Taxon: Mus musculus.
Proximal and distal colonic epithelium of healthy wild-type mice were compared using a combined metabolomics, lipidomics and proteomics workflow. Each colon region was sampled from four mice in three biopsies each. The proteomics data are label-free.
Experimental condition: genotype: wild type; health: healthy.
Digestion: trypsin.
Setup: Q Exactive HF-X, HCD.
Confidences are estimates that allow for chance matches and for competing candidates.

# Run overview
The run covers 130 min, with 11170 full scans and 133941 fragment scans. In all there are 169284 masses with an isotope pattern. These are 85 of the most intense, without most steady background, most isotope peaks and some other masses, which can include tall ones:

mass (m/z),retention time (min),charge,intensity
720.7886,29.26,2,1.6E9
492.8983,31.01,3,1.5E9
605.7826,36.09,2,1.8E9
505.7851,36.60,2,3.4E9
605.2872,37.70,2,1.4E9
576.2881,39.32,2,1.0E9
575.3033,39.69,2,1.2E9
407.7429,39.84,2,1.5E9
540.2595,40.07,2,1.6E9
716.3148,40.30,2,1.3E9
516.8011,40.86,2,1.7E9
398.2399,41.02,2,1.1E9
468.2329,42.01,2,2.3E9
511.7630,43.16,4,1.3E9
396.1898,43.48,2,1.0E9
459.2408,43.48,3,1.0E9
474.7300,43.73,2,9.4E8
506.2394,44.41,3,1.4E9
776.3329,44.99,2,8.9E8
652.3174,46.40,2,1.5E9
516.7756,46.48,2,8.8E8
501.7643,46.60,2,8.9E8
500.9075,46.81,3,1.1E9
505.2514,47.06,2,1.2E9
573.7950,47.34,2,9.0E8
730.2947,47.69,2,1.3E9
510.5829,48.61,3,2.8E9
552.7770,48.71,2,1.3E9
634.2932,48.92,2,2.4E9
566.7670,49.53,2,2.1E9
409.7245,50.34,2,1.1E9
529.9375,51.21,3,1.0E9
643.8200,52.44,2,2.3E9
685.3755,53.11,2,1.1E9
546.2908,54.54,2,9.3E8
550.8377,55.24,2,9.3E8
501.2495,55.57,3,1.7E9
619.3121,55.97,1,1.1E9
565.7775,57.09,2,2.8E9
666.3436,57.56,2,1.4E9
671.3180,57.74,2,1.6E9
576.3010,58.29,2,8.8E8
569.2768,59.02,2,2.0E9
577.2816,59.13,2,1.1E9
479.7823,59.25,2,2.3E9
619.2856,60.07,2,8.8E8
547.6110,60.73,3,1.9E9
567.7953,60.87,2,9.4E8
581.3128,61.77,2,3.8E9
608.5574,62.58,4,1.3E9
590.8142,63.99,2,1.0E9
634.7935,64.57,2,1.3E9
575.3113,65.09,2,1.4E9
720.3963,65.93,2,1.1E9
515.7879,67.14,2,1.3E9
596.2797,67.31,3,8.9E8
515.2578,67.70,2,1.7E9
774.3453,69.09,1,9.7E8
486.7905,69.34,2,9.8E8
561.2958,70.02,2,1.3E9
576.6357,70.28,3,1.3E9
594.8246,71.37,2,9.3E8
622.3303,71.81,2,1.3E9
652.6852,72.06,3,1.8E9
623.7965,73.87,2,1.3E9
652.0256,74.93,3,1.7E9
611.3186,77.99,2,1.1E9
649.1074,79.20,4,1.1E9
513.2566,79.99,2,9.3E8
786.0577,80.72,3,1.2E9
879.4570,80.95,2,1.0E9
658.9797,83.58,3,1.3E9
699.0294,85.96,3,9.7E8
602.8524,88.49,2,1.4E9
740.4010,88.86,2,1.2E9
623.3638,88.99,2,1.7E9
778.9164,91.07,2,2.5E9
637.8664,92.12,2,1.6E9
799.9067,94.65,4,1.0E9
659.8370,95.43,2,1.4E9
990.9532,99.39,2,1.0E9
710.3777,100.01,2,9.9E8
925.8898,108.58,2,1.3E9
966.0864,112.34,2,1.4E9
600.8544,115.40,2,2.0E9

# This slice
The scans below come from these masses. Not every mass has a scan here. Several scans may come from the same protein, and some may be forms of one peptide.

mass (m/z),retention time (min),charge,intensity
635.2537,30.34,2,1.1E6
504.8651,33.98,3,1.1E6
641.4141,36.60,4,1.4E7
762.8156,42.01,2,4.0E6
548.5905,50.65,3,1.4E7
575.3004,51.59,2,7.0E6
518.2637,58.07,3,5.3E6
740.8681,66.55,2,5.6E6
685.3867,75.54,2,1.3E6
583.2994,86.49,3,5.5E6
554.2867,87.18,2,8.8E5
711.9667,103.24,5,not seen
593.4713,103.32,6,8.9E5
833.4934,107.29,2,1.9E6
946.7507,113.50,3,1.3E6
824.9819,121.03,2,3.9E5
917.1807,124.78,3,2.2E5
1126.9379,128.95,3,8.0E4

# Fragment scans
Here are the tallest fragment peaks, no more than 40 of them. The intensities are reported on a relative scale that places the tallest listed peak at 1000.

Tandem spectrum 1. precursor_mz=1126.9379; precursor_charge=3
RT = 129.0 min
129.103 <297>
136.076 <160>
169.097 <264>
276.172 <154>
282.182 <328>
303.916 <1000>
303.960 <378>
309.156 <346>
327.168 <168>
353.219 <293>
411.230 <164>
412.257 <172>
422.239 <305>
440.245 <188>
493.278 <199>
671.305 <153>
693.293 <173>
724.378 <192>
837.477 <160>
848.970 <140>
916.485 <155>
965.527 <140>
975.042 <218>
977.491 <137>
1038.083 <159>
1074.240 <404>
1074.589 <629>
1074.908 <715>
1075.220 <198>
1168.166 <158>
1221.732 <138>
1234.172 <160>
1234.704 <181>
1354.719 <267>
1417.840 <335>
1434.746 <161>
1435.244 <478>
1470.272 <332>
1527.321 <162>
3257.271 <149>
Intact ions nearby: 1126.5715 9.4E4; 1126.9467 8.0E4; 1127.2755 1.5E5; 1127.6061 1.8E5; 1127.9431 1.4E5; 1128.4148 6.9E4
Peak assignments: y3 (411.230) | y6 (724.378) | y7 (837.477) | y11 (1221.732) | y13 (1417.840) | y19 2+ (1038.083) | y21 2+ (1168.166) | y25 2+ (1354.719) | y26 2+ (1434.746) | y27 2+ (1470.272) | y30 3+ (1074.240) | b4 (327.168) | b5 (440.245) | b7 (671.305) | y1-H2O (129.103) | y18-NH3 2+ (965.527) | b4-H2O (309.156) | b5-H2O (422.239) | b6-H2O (493.278) | a5 (412.257) | int(PAL) (282.182) | int(APAL) (353.219) | Imm-Y (136.076) | y26 2+ isotope (1435.244)
Likeliest peptide: SAPALAC(+57.02)GNAMIFKPSPFTPVSALLLAEIYTK
Reliability: 90%
Runners-up: -
From: 4-trimethylaminobutyraldehyde dehydrogenase (Aldh9a1, Q9JLJ2)

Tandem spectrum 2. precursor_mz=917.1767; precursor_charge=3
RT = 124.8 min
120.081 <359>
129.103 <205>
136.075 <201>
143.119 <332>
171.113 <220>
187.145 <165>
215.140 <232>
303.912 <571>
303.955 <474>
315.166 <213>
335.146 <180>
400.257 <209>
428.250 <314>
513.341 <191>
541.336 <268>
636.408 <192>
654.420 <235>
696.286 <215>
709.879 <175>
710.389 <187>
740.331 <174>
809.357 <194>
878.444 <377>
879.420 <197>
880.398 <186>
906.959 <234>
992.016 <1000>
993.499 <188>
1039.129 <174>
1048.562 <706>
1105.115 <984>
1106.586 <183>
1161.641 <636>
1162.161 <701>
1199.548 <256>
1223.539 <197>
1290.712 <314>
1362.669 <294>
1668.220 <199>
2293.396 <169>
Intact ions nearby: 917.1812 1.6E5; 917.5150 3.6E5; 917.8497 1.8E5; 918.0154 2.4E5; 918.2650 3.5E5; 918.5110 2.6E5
Peak assignments: y7 (878.444) | y11 (1362.669) | y16 2+ (906.959) | y18 2+ (992.016) | y19 2+ (1048.562) | y20 2+ (1105.115) | y21 2+ (1161.641) | b2 (171.113) | b4 (315.166) | b5 (428.250) | b6 (541.336) | b7 (654.420) | b7-H2O (636.408) | a2 (143.119) | a5 (400.257) | a6 (513.341) | Imm-F (120.081)
Likeliest peptide: GLSGLLLIGLGGAHKLEELQELEFGR
Reliability: 90%
Runners-up: -
From: Collagen alpha-4(VI) chain (Col6a4, A2AX52)

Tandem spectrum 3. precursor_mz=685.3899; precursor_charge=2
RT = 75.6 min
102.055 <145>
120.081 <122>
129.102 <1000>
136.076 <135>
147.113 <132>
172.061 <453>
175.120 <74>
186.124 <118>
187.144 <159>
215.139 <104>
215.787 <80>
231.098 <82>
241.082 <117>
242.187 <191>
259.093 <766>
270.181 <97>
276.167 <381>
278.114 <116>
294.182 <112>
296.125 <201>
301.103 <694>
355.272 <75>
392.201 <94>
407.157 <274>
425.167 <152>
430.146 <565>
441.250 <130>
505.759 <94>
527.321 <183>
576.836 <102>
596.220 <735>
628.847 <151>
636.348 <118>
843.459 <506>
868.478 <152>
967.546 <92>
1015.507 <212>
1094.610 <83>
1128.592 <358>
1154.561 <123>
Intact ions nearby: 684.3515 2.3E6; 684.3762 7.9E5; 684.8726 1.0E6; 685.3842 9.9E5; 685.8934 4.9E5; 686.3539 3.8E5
Peak assignments: y1 (175.120) | y2 (276.167) | y7 (843.459) | y9 (1015.507) | y10 (1128.592) | y11 2+ (628.847) | b2 (242.187) | b3 (355.272) | b5 (527.321) | b10 (1094.610) | Imm-E (102.055)
Likeliest peptide: IKLGDPLLEDTR
Reliability: 99%
Runners-up: -
From: 4-trimethylaminobutyraldehyde dehydrogenase (Aldh9a1, Q9JLJ2)

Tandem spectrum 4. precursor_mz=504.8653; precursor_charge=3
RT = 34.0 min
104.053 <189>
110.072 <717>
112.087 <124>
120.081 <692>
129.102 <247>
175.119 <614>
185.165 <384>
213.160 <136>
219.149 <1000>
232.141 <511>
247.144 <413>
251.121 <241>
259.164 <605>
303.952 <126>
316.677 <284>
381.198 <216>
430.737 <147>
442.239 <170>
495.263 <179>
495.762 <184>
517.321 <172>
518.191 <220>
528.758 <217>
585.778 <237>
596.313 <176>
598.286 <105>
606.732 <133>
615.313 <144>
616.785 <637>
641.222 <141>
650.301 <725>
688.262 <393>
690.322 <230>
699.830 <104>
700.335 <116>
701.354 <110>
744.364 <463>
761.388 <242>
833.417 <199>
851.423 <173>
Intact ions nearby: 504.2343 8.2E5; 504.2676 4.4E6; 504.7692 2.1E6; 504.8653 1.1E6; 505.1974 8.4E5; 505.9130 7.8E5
Peak assignments: y1 (175.119) | y2 (232.141) | y10 2+ (606.732) | y11 2+ (688.262) | b8 2+ (518.191) | b10 2+ (641.222) | Imm-M (104.053) | Imm-H (110.072) | Imm-R-NH3 (112.087)
Likeliest peptide: HYRDC(+57.02)MGDMDGR
Reliability: 90%
Runners-up: -
From: ADP-ribosylhydrolase ARH1 (Adprh, P54923)

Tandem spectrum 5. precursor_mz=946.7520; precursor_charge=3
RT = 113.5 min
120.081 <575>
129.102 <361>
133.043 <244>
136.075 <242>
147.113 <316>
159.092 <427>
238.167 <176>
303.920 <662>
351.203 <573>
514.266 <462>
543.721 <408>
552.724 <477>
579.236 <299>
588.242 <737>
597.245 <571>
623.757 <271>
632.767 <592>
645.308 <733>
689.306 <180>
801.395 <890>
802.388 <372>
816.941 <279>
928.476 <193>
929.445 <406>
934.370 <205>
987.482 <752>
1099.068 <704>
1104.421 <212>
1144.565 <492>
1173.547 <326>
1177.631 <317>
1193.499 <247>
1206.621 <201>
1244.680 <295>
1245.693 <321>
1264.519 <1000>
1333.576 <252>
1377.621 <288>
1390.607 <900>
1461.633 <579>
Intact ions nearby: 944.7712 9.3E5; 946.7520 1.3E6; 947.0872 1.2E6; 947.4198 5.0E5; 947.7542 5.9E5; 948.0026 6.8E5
Peak assignments: y1 (147.113) | y3 (351.203) | y4 (514.266) | y5 (645.308) | y7 (801.395) | y8 (987.482) | y9 (1173.547) | y10 (1333.576) | y11 (1390.607) | y12 (1461.633) | b9 (934.370) | b12 (1193.499) | b12 2+ (597.245) | b13 (1264.519) | b13 2+ (632.767) | b14 (1377.621) | b14 2+ (689.306) | y1-H2O (129.102) | b11-H2O (1104.421) | b11-H2O 2+ (552.724) | b12-H2O 2+ (588.242) | b13-H2O 2+ (623.757) | Imm-F (120.081) | Imm-C(cam) (133.043) | Imm-Y (136.075) | Imm-W (159.092)
Likeliest peptide: AFFHGGDSDSTAAIAGC(+57.02)WWGVMYGFK
Reliability: 99%
Runners-up: -
From: ADP-ribosylhydrolase ARH1 (Adprh, P54923)

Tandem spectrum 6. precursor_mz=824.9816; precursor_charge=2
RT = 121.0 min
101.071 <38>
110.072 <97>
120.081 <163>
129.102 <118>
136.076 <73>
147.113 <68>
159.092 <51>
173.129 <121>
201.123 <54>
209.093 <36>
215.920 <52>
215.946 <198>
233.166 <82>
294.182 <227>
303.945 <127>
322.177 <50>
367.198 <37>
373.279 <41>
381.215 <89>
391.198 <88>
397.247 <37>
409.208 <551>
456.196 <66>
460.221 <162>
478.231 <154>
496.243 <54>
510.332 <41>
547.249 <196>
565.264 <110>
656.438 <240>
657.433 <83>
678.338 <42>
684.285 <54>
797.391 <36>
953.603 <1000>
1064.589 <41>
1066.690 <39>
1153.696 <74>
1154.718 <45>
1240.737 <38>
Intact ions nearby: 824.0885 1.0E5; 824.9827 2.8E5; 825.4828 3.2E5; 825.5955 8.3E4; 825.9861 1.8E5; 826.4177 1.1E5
Peak assignments: y1 (147.113) | y3 (373.279) | y6 (656.438) | y9 (953.603) | y10 (1066.690) | y12 (1240.737) | b2 (209.093) | b3 (322.177) | b4 (409.208) | b5 (496.243) | y1-H2O (129.102) | b4-H2O (391.198) | b5-H2O (478.231) | b6-H2O (565.264) | b7-H2O (678.338) | a3 (294.182) | a4 (381.215) | int(LS-CO) (173.129) | int(LS) (201.123) | int(LPSV) (397.247) | int(PSVLL) (510.332) | Imm-Q (101.071)
Likeliest peptide: (-17.03)-QPLSSSLPSLPSVLLK
Reliability: 99%
Runners-up: -
From: Collagen alpha-4(VI) chain (Col6a4, A2AX52)

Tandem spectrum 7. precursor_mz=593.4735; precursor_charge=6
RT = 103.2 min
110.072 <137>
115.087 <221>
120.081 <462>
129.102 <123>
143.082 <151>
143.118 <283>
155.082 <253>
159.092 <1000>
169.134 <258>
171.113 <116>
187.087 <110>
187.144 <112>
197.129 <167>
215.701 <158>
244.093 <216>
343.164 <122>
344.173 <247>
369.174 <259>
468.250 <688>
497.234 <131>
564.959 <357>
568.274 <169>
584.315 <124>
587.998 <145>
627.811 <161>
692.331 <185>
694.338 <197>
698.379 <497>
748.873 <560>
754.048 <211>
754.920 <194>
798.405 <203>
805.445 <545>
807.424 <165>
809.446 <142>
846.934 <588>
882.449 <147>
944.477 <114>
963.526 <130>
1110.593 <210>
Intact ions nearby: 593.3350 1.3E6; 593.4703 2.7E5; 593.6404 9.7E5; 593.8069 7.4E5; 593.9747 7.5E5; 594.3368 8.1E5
Peak assignments: y6 (694.338) | y7 (807.424) | y8 (944.477) | y10 2+ (627.811) | y11 2+ (692.331) | y12 2+ (748.873) | y13 2+ (798.405) | y14 2+ (846.934) | y14 3+ (564.959) | y15 2+ (882.449) | y20 3+ (754.048) | b2 (143.082) | b8 (809.446) | b10 (963.526) | b11 (1110.593) | a2 (115.087) | int(PG) (155.082) | int(PV-CO) (169.134) | int(PV) (197.129) | int(DQ) (244.093) | int(VDQ) (343.164) | int(PGVD) (369.174) | int(PGVDQ) (497.234) | int(PGVDQA) (568.274) | Imm-H (110.072) | Imm-F (120.081) | Imm-W (159.092)
Likeliest peptide: AALLTHTTPGFWPGVDQAPVLEYFHLTSHGHR
Reliability: 90%
Runners-up: -
From: Collagen alpha-4(VI) chain (Col6a4, A2AX52)

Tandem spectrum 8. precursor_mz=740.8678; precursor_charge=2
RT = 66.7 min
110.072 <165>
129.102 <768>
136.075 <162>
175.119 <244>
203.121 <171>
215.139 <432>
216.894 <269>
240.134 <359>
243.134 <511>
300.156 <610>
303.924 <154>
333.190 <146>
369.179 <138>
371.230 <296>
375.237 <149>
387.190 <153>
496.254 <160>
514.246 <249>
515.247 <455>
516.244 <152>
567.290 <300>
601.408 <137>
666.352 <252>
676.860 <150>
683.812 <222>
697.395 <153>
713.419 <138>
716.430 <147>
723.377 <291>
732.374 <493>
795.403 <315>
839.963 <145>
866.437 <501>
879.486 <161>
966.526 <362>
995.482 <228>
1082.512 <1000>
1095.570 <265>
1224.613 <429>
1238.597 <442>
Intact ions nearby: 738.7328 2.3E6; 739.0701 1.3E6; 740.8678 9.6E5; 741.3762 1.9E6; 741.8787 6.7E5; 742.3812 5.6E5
Peak assignments: y1 (175.119) | y3 (333.190) | y4 (496.254) | y5 (567.290) | y6 (666.352) | y7 (795.403) | y8 (866.437) | y9 (995.482) | y10 (1082.512) | y12 (1238.597) | b2 (243.134) | b3 (300.156) | a2 (215.139) | Imm-Y (136.075)
Likeliest peptide: LEGVSEAEVAYASR
Reliability: 99%
Runners-up: -
From: Collagen alpha-4(VI) chain (Col6a4, A2AX52)
Probably co-isolated: EKEESYDLILSR (2+), giving y3 (375.237) | b3 (387.190) | y5 (601.408) | y6 (716.430) | y8 (966.526) | y9 (1095.570) | y10 (1224.613)

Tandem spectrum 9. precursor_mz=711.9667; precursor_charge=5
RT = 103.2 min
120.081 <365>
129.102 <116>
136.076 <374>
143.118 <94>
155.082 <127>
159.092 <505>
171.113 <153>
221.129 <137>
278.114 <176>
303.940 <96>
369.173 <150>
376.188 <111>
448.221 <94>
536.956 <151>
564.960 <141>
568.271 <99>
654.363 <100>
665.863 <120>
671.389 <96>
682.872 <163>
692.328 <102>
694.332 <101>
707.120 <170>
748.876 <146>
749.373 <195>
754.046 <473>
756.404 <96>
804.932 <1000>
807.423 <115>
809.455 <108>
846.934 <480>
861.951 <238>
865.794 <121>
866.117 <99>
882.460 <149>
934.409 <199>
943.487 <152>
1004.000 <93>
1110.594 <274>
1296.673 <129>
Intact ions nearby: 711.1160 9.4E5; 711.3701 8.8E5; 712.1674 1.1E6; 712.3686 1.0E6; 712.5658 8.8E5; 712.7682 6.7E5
The same neutral mass as scan 7, in a different charge state and at about the same time. The peaks in common include scan 7's y6, y7, y11 2+, y12 2+, y14 2+, y14 3+, y15 2+ and y20 3+.
Peak assignments: y6 (694.332) | y7 (807.423) | y11 2+ (692.328) | y12 2+ (748.876) | y14 2+ (846.934) | y14 3+ (564.960) | y15 2+ (882.460) | y17 2+ (1004.000) | y20 3+ (754.046) | b8 (809.455) | b11 (1110.594) | b12 (1296.673) | int(PG) (155.082) | int(PGVDQA) (568.271) | Imm-F (120.081) | Imm-Y (136.076) | Imm-W (159.092) | y12 2+ isotope (749.373)
Likeliest peptide: AALLTHTTPGFWPGVDQAPVLEYFHLTSHGHR
Reliability: 90%
Runners-up: -
From: Collagen alpha-4(VI) chain (Col6a4, A2AX52)

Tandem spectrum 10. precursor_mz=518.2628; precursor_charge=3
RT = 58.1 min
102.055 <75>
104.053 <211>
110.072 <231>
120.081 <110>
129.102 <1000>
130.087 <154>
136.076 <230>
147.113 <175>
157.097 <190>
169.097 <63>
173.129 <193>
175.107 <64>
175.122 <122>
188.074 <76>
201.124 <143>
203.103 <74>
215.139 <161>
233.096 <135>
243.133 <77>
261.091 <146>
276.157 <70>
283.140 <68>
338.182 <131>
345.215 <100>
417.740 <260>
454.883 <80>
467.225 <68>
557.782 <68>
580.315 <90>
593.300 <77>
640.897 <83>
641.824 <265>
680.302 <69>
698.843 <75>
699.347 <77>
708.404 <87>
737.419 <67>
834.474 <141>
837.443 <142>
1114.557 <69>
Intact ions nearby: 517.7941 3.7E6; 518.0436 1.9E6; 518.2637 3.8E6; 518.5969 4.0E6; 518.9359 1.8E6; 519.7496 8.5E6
Peak assignments: y1 (175.122) | y2 (338.182) | y3 (467.225) | y4 (580.315) | y5 (708.404) | y6 (837.443) | y8 (1114.557) | y8 2+ (557.782) | y9 2+ (593.300) | y10 2+ (641.824) | y11 2+ (698.843) | b2 (157.097) | a2 (129.102) | int(PA) (169.097) | int(LE-CO) (215.139) | int(LE) (243.133) | int(NPA) (283.140) | Imm-E (102.055) | Imm-Y (136.076) | y11 2+ isotope (699.347)
Likeliest peptide: GVNPANYEKLEYR
Reliability: 99%
Runners-up: -
From: ADP-ribosylhydrolase ARH1 (Adprh, P54923)

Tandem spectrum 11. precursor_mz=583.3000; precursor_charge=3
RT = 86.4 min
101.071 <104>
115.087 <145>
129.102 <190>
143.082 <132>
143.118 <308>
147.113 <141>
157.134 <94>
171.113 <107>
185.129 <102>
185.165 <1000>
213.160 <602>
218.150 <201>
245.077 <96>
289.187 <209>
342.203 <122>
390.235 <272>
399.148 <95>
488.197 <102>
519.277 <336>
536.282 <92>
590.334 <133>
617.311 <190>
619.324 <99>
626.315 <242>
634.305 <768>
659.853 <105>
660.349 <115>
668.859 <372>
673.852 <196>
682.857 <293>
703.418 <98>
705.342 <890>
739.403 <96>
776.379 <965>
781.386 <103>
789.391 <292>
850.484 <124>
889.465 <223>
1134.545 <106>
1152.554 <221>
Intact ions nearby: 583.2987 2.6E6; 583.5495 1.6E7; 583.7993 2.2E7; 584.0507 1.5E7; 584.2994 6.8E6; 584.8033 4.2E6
Peak assignments: y4 (536.282) | y9 (1134.545) | y13 2+ (789.391) | b2 (171.113) | a2 (143.118)
Likeliest peptide: GLADRTPC(+57.02)EIVDFVR
Reliability: 60%
Runners-up: EVSTKEDKLTPC(+57.02)AAAK (confidence 20%)
More than one sequence is compatible with the scan.
From: Collagen alpha-4(VI) chain (Col6a4, A2AX52), if the peptide is right

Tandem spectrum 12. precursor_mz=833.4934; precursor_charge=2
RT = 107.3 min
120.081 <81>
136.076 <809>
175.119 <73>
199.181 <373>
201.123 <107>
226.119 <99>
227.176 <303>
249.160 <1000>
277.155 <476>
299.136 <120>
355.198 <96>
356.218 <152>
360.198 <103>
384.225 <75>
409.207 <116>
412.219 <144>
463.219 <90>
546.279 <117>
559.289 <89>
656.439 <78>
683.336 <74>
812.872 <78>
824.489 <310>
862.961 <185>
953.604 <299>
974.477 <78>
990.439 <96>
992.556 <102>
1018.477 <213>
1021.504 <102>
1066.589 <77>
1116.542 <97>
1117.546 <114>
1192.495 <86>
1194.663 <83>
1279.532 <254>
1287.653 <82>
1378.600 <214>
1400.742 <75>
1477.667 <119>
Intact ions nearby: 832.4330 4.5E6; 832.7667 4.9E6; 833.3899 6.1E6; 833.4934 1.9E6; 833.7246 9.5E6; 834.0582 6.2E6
Compared with scan 6, the neutral mass is about 17.02 Da heavier. Shared peaks include that scan's y6 and y9. Shifted by that mass: that scan's b2 to 226.119.
Peak assignments: y6 (656.439) | y9 (953.604) | b2 (226.119) | b4-NH3 (409.207) | b10-H2O (992.556) | p-H2O 2+ (824.489)
Likeliest peptide: QPLSSSLPSLPSVLLK
Reliability: 60%
Runners-up: -
From: Collagen alpha-4(VI) chain (Col6a4, A2AX52), if the peptide is right

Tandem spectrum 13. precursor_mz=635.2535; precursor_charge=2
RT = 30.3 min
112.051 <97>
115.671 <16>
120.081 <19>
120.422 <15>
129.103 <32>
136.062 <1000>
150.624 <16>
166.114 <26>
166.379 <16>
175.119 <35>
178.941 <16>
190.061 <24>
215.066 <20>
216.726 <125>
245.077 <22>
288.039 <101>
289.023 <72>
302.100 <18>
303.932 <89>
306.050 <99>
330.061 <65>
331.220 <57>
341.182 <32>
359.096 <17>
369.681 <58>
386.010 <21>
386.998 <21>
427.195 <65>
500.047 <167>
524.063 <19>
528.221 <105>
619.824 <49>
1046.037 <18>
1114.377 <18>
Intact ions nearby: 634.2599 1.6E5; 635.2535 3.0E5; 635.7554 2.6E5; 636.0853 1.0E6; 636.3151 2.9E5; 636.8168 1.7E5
Peak assignments: y1 (175.119) | y2 (331.220) | y5 2+ (369.681) | y6 2+ (427.195) | y8 2+ (528.221) | b2 (215.066) | b3 (302.100)
Likeliest peptide: (+42.01)-GDSDDEYDRR
Reliability: 85%
Runners-up: -
From: Serrate RNA effector molecule homolog (Srrt, Q99MR6)

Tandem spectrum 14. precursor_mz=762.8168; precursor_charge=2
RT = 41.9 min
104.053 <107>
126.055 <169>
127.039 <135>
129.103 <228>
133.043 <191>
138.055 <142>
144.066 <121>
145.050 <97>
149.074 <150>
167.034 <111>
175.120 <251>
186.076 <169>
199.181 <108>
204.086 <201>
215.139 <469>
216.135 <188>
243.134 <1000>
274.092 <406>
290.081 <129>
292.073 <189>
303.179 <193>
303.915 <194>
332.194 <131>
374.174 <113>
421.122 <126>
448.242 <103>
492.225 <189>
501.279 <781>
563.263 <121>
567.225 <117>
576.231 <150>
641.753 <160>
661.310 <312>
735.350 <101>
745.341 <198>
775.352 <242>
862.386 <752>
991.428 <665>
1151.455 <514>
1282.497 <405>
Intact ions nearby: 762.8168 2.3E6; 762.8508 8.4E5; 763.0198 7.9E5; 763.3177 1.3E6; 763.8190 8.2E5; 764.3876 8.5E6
Peak assignments: y1 (175.120) | y3 (303.179) | y5 (501.279) | y6 (661.310) | y7 (775.352) | y8 (862.386) | y9 (991.428) | y10 (1151.455) | y10 2+ (576.231) | y11 (1282.497) | y11 2+ (641.753) | b2 (243.134) | b3 (374.174) | y10-H2O 2+ (567.225) | a2 (215.139) | int(C(+57.02)E) (290.081) | int(EMC(+57.02)) (421.122) | Imm-M (104.053) | Imm-C(cam) (133.043)
Likeliest peptide: LEMC(+57.02)ESNC(+57.02)PTGAR
Reliability: 99%
Runners-up: -
From: Collagen alpha-4(VI) chain (Col6a4, A2AX52)

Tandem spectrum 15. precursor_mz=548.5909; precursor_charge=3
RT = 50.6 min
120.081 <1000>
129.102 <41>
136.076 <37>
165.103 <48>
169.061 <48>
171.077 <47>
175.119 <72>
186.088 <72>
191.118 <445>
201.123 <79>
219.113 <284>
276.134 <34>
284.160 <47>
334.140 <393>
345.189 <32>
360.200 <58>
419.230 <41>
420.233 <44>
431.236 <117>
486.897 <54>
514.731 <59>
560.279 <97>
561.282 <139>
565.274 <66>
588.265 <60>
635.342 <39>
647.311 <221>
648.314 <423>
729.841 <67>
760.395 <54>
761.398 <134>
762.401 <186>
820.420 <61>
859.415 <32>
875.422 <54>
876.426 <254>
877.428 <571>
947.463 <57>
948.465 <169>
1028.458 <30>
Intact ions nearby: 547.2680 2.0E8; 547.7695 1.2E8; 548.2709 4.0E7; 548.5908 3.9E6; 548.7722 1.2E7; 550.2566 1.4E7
Peak assignments: y1 (175.119) | y3 (345.189) | y5 (565.274) | y10 (1028.458) | y10 2+ (514.731) | y11 2+ (588.265) | y14 2+ (729.841) | y14 3+ (486.897) | b2 (186.088) | b2-NH3 (169.061) | int(P(+15.99)GL) (284.160) | int(GYP(+15.99)) (334.140) | Imm-F (120.081) | Imm-Y (136.076)
Likeliest peptide: GQP(+15.99)GLFGPDGHGYP(+15.99)GR
Reliability: 40%
Runners-up: -
From: Collagen alpha-4(VI) chain (Col6a4, A2AX52), if the peptide is right

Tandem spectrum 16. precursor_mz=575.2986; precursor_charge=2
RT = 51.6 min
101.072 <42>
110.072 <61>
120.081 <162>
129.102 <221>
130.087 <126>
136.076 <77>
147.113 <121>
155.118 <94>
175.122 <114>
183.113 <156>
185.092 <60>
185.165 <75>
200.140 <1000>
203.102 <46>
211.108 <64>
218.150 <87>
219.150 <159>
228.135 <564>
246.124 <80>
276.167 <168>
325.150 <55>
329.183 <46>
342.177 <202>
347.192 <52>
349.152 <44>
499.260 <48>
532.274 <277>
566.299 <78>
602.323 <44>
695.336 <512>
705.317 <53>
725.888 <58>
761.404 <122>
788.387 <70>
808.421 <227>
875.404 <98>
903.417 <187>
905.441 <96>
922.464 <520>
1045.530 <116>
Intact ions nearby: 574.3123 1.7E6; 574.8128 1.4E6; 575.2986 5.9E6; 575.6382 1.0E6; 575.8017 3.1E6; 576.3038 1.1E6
Peak assignments: y1 (147.113) | y2 (218.150) | y3 (347.192) | y5 (532.274) | y6 (695.336) | y7 (808.421) | y8 (922.464) | b2 (228.135) | b3 (342.177) | y1-H2O (129.102) | y1-NH3 (130.087) | y3-H2O (329.183) | y8-NH3 (905.441) | b2-NH3 (211.108) | b3-NH3 (325.150) | a2 (200.140) | p-H2O 2+ (566.299) | int(YGQ) (349.152) | Imm-Q (101.072) | Imm-Y (136.076)
Likeliest peptide: NLNIYGQEAK
Reliability: 99%
Runners-up: -
From: Cadherin-related family member 2 (Cdhr2, E9Q7P9)

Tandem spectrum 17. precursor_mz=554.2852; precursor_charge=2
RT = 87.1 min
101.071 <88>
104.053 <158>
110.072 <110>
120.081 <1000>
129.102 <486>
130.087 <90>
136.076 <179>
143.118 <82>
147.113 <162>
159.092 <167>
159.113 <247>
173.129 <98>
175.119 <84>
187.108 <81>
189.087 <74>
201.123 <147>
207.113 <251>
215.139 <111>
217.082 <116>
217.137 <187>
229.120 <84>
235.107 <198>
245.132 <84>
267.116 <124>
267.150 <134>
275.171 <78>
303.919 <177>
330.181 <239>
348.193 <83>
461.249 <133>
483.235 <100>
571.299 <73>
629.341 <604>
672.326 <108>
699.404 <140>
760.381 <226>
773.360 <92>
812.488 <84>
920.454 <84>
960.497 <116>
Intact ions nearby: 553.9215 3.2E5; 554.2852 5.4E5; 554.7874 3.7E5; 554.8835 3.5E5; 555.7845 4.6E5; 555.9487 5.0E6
Peak assignments: y1 (147.113) | y2 (275.171) | y3 (461.249) | y5 (629.341) | y6 (760.381) | y8 (960.497) | b2 (235.107) | b3 (348.193) | y1-H2O (129.102) | y1-NH3 (130.087) | b3-H2O (330.181) | a2 (207.113) | int(SI-CO) (173.129) | int(SI) (201.123) | int(IM-CO) (217.137) | int(IM) (245.132) | int(PAWQ) (483.235) | Imm-Q (101.071) | Imm-M (104.053) | Imm-F (120.081) | Imm-W (159.092)
Likeliest peptide: FSIMPAWQK
Reliability: 99%
Runners-up: -
From: Capping protein-inhibiting regulator of actin dynamics (Cracd, Q5PR69)

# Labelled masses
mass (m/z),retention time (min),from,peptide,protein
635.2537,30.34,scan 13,(+42.01)-GDSDDEYDRR,Srrt
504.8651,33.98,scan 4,HYRDC(+57.02)MGDMDGR,Adprh
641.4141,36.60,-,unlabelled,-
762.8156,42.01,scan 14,LEMC(+57.02)ESNC(+57.02)PTGAR,Col6a4
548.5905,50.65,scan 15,GQP(+15.99)GLFGPDGHGYP(+15.99)GR (only a guess),"Col6a4, if the peptide is right"
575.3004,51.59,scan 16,NLNIYGQEAK,Cdhr2
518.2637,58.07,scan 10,GVNPANYEKLEYR,Adprh
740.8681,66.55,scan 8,LEGVSEAEVAYASR,Col6a4
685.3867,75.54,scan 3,IKLGDPLLEDTR,Aldh9a1
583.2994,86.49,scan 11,GLADRTPC(+57.02)EIVDFVR (uncertain),"Col6a4, if the peptide is right"
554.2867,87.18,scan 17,FSIMPAWQK,Cracd
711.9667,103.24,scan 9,AALLTHTTPGFWPGVDQAPVLEYFHLTSHGHR,Col6a4
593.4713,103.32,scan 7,AALLTHTTPGFWPGVDQAPVLEYFHLTSHGHR,Col6a4
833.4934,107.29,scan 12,QPLSSSLPSLPSVLLK (uncertain),"Col6a4, if the peptide is right"
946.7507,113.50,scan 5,AFFHGGDSDSTAAIAGC(+57.02)WWGVMYGFK,Adprh
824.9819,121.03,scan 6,(-17.03)-QPLSSSLPSLPSVLLK,Col6a4
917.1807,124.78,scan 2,GLSGLLLIGLGGAHKLEELQELEFGR,Col6a4
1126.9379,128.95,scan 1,SAPALAC(+57.02)GNAMIFKPSPFTPVSALLLAEIYTK,Aldh9a1

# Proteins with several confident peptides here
- Scans 1 and 3: 2 peptides of 4-trimethylaminobutyraldehyde dehydrogenase (Aldh9a1, Q9JLJ2). These scans cover residues 167-198 and 315-326 of its 494 residues.
- Scans 2, 6, 7, 8, 9 and 14: 5 peptides of Collagen alpha-4(VI) chain (Col6a4, A2AX52). These scans cover residues 1346-1371, 1377-1392, 1806-1818, 2027-2058 and 2165-2178 of its 2309 residues. Scans 11, 12 and 15 may belong here too.
- Scans 4, 5 and 10: 3 peptides of ADP-ribosylhydrolase ARH1 (Adprh, P54923). These scans cover residues 91-102 and 301-339 of its 362 residues.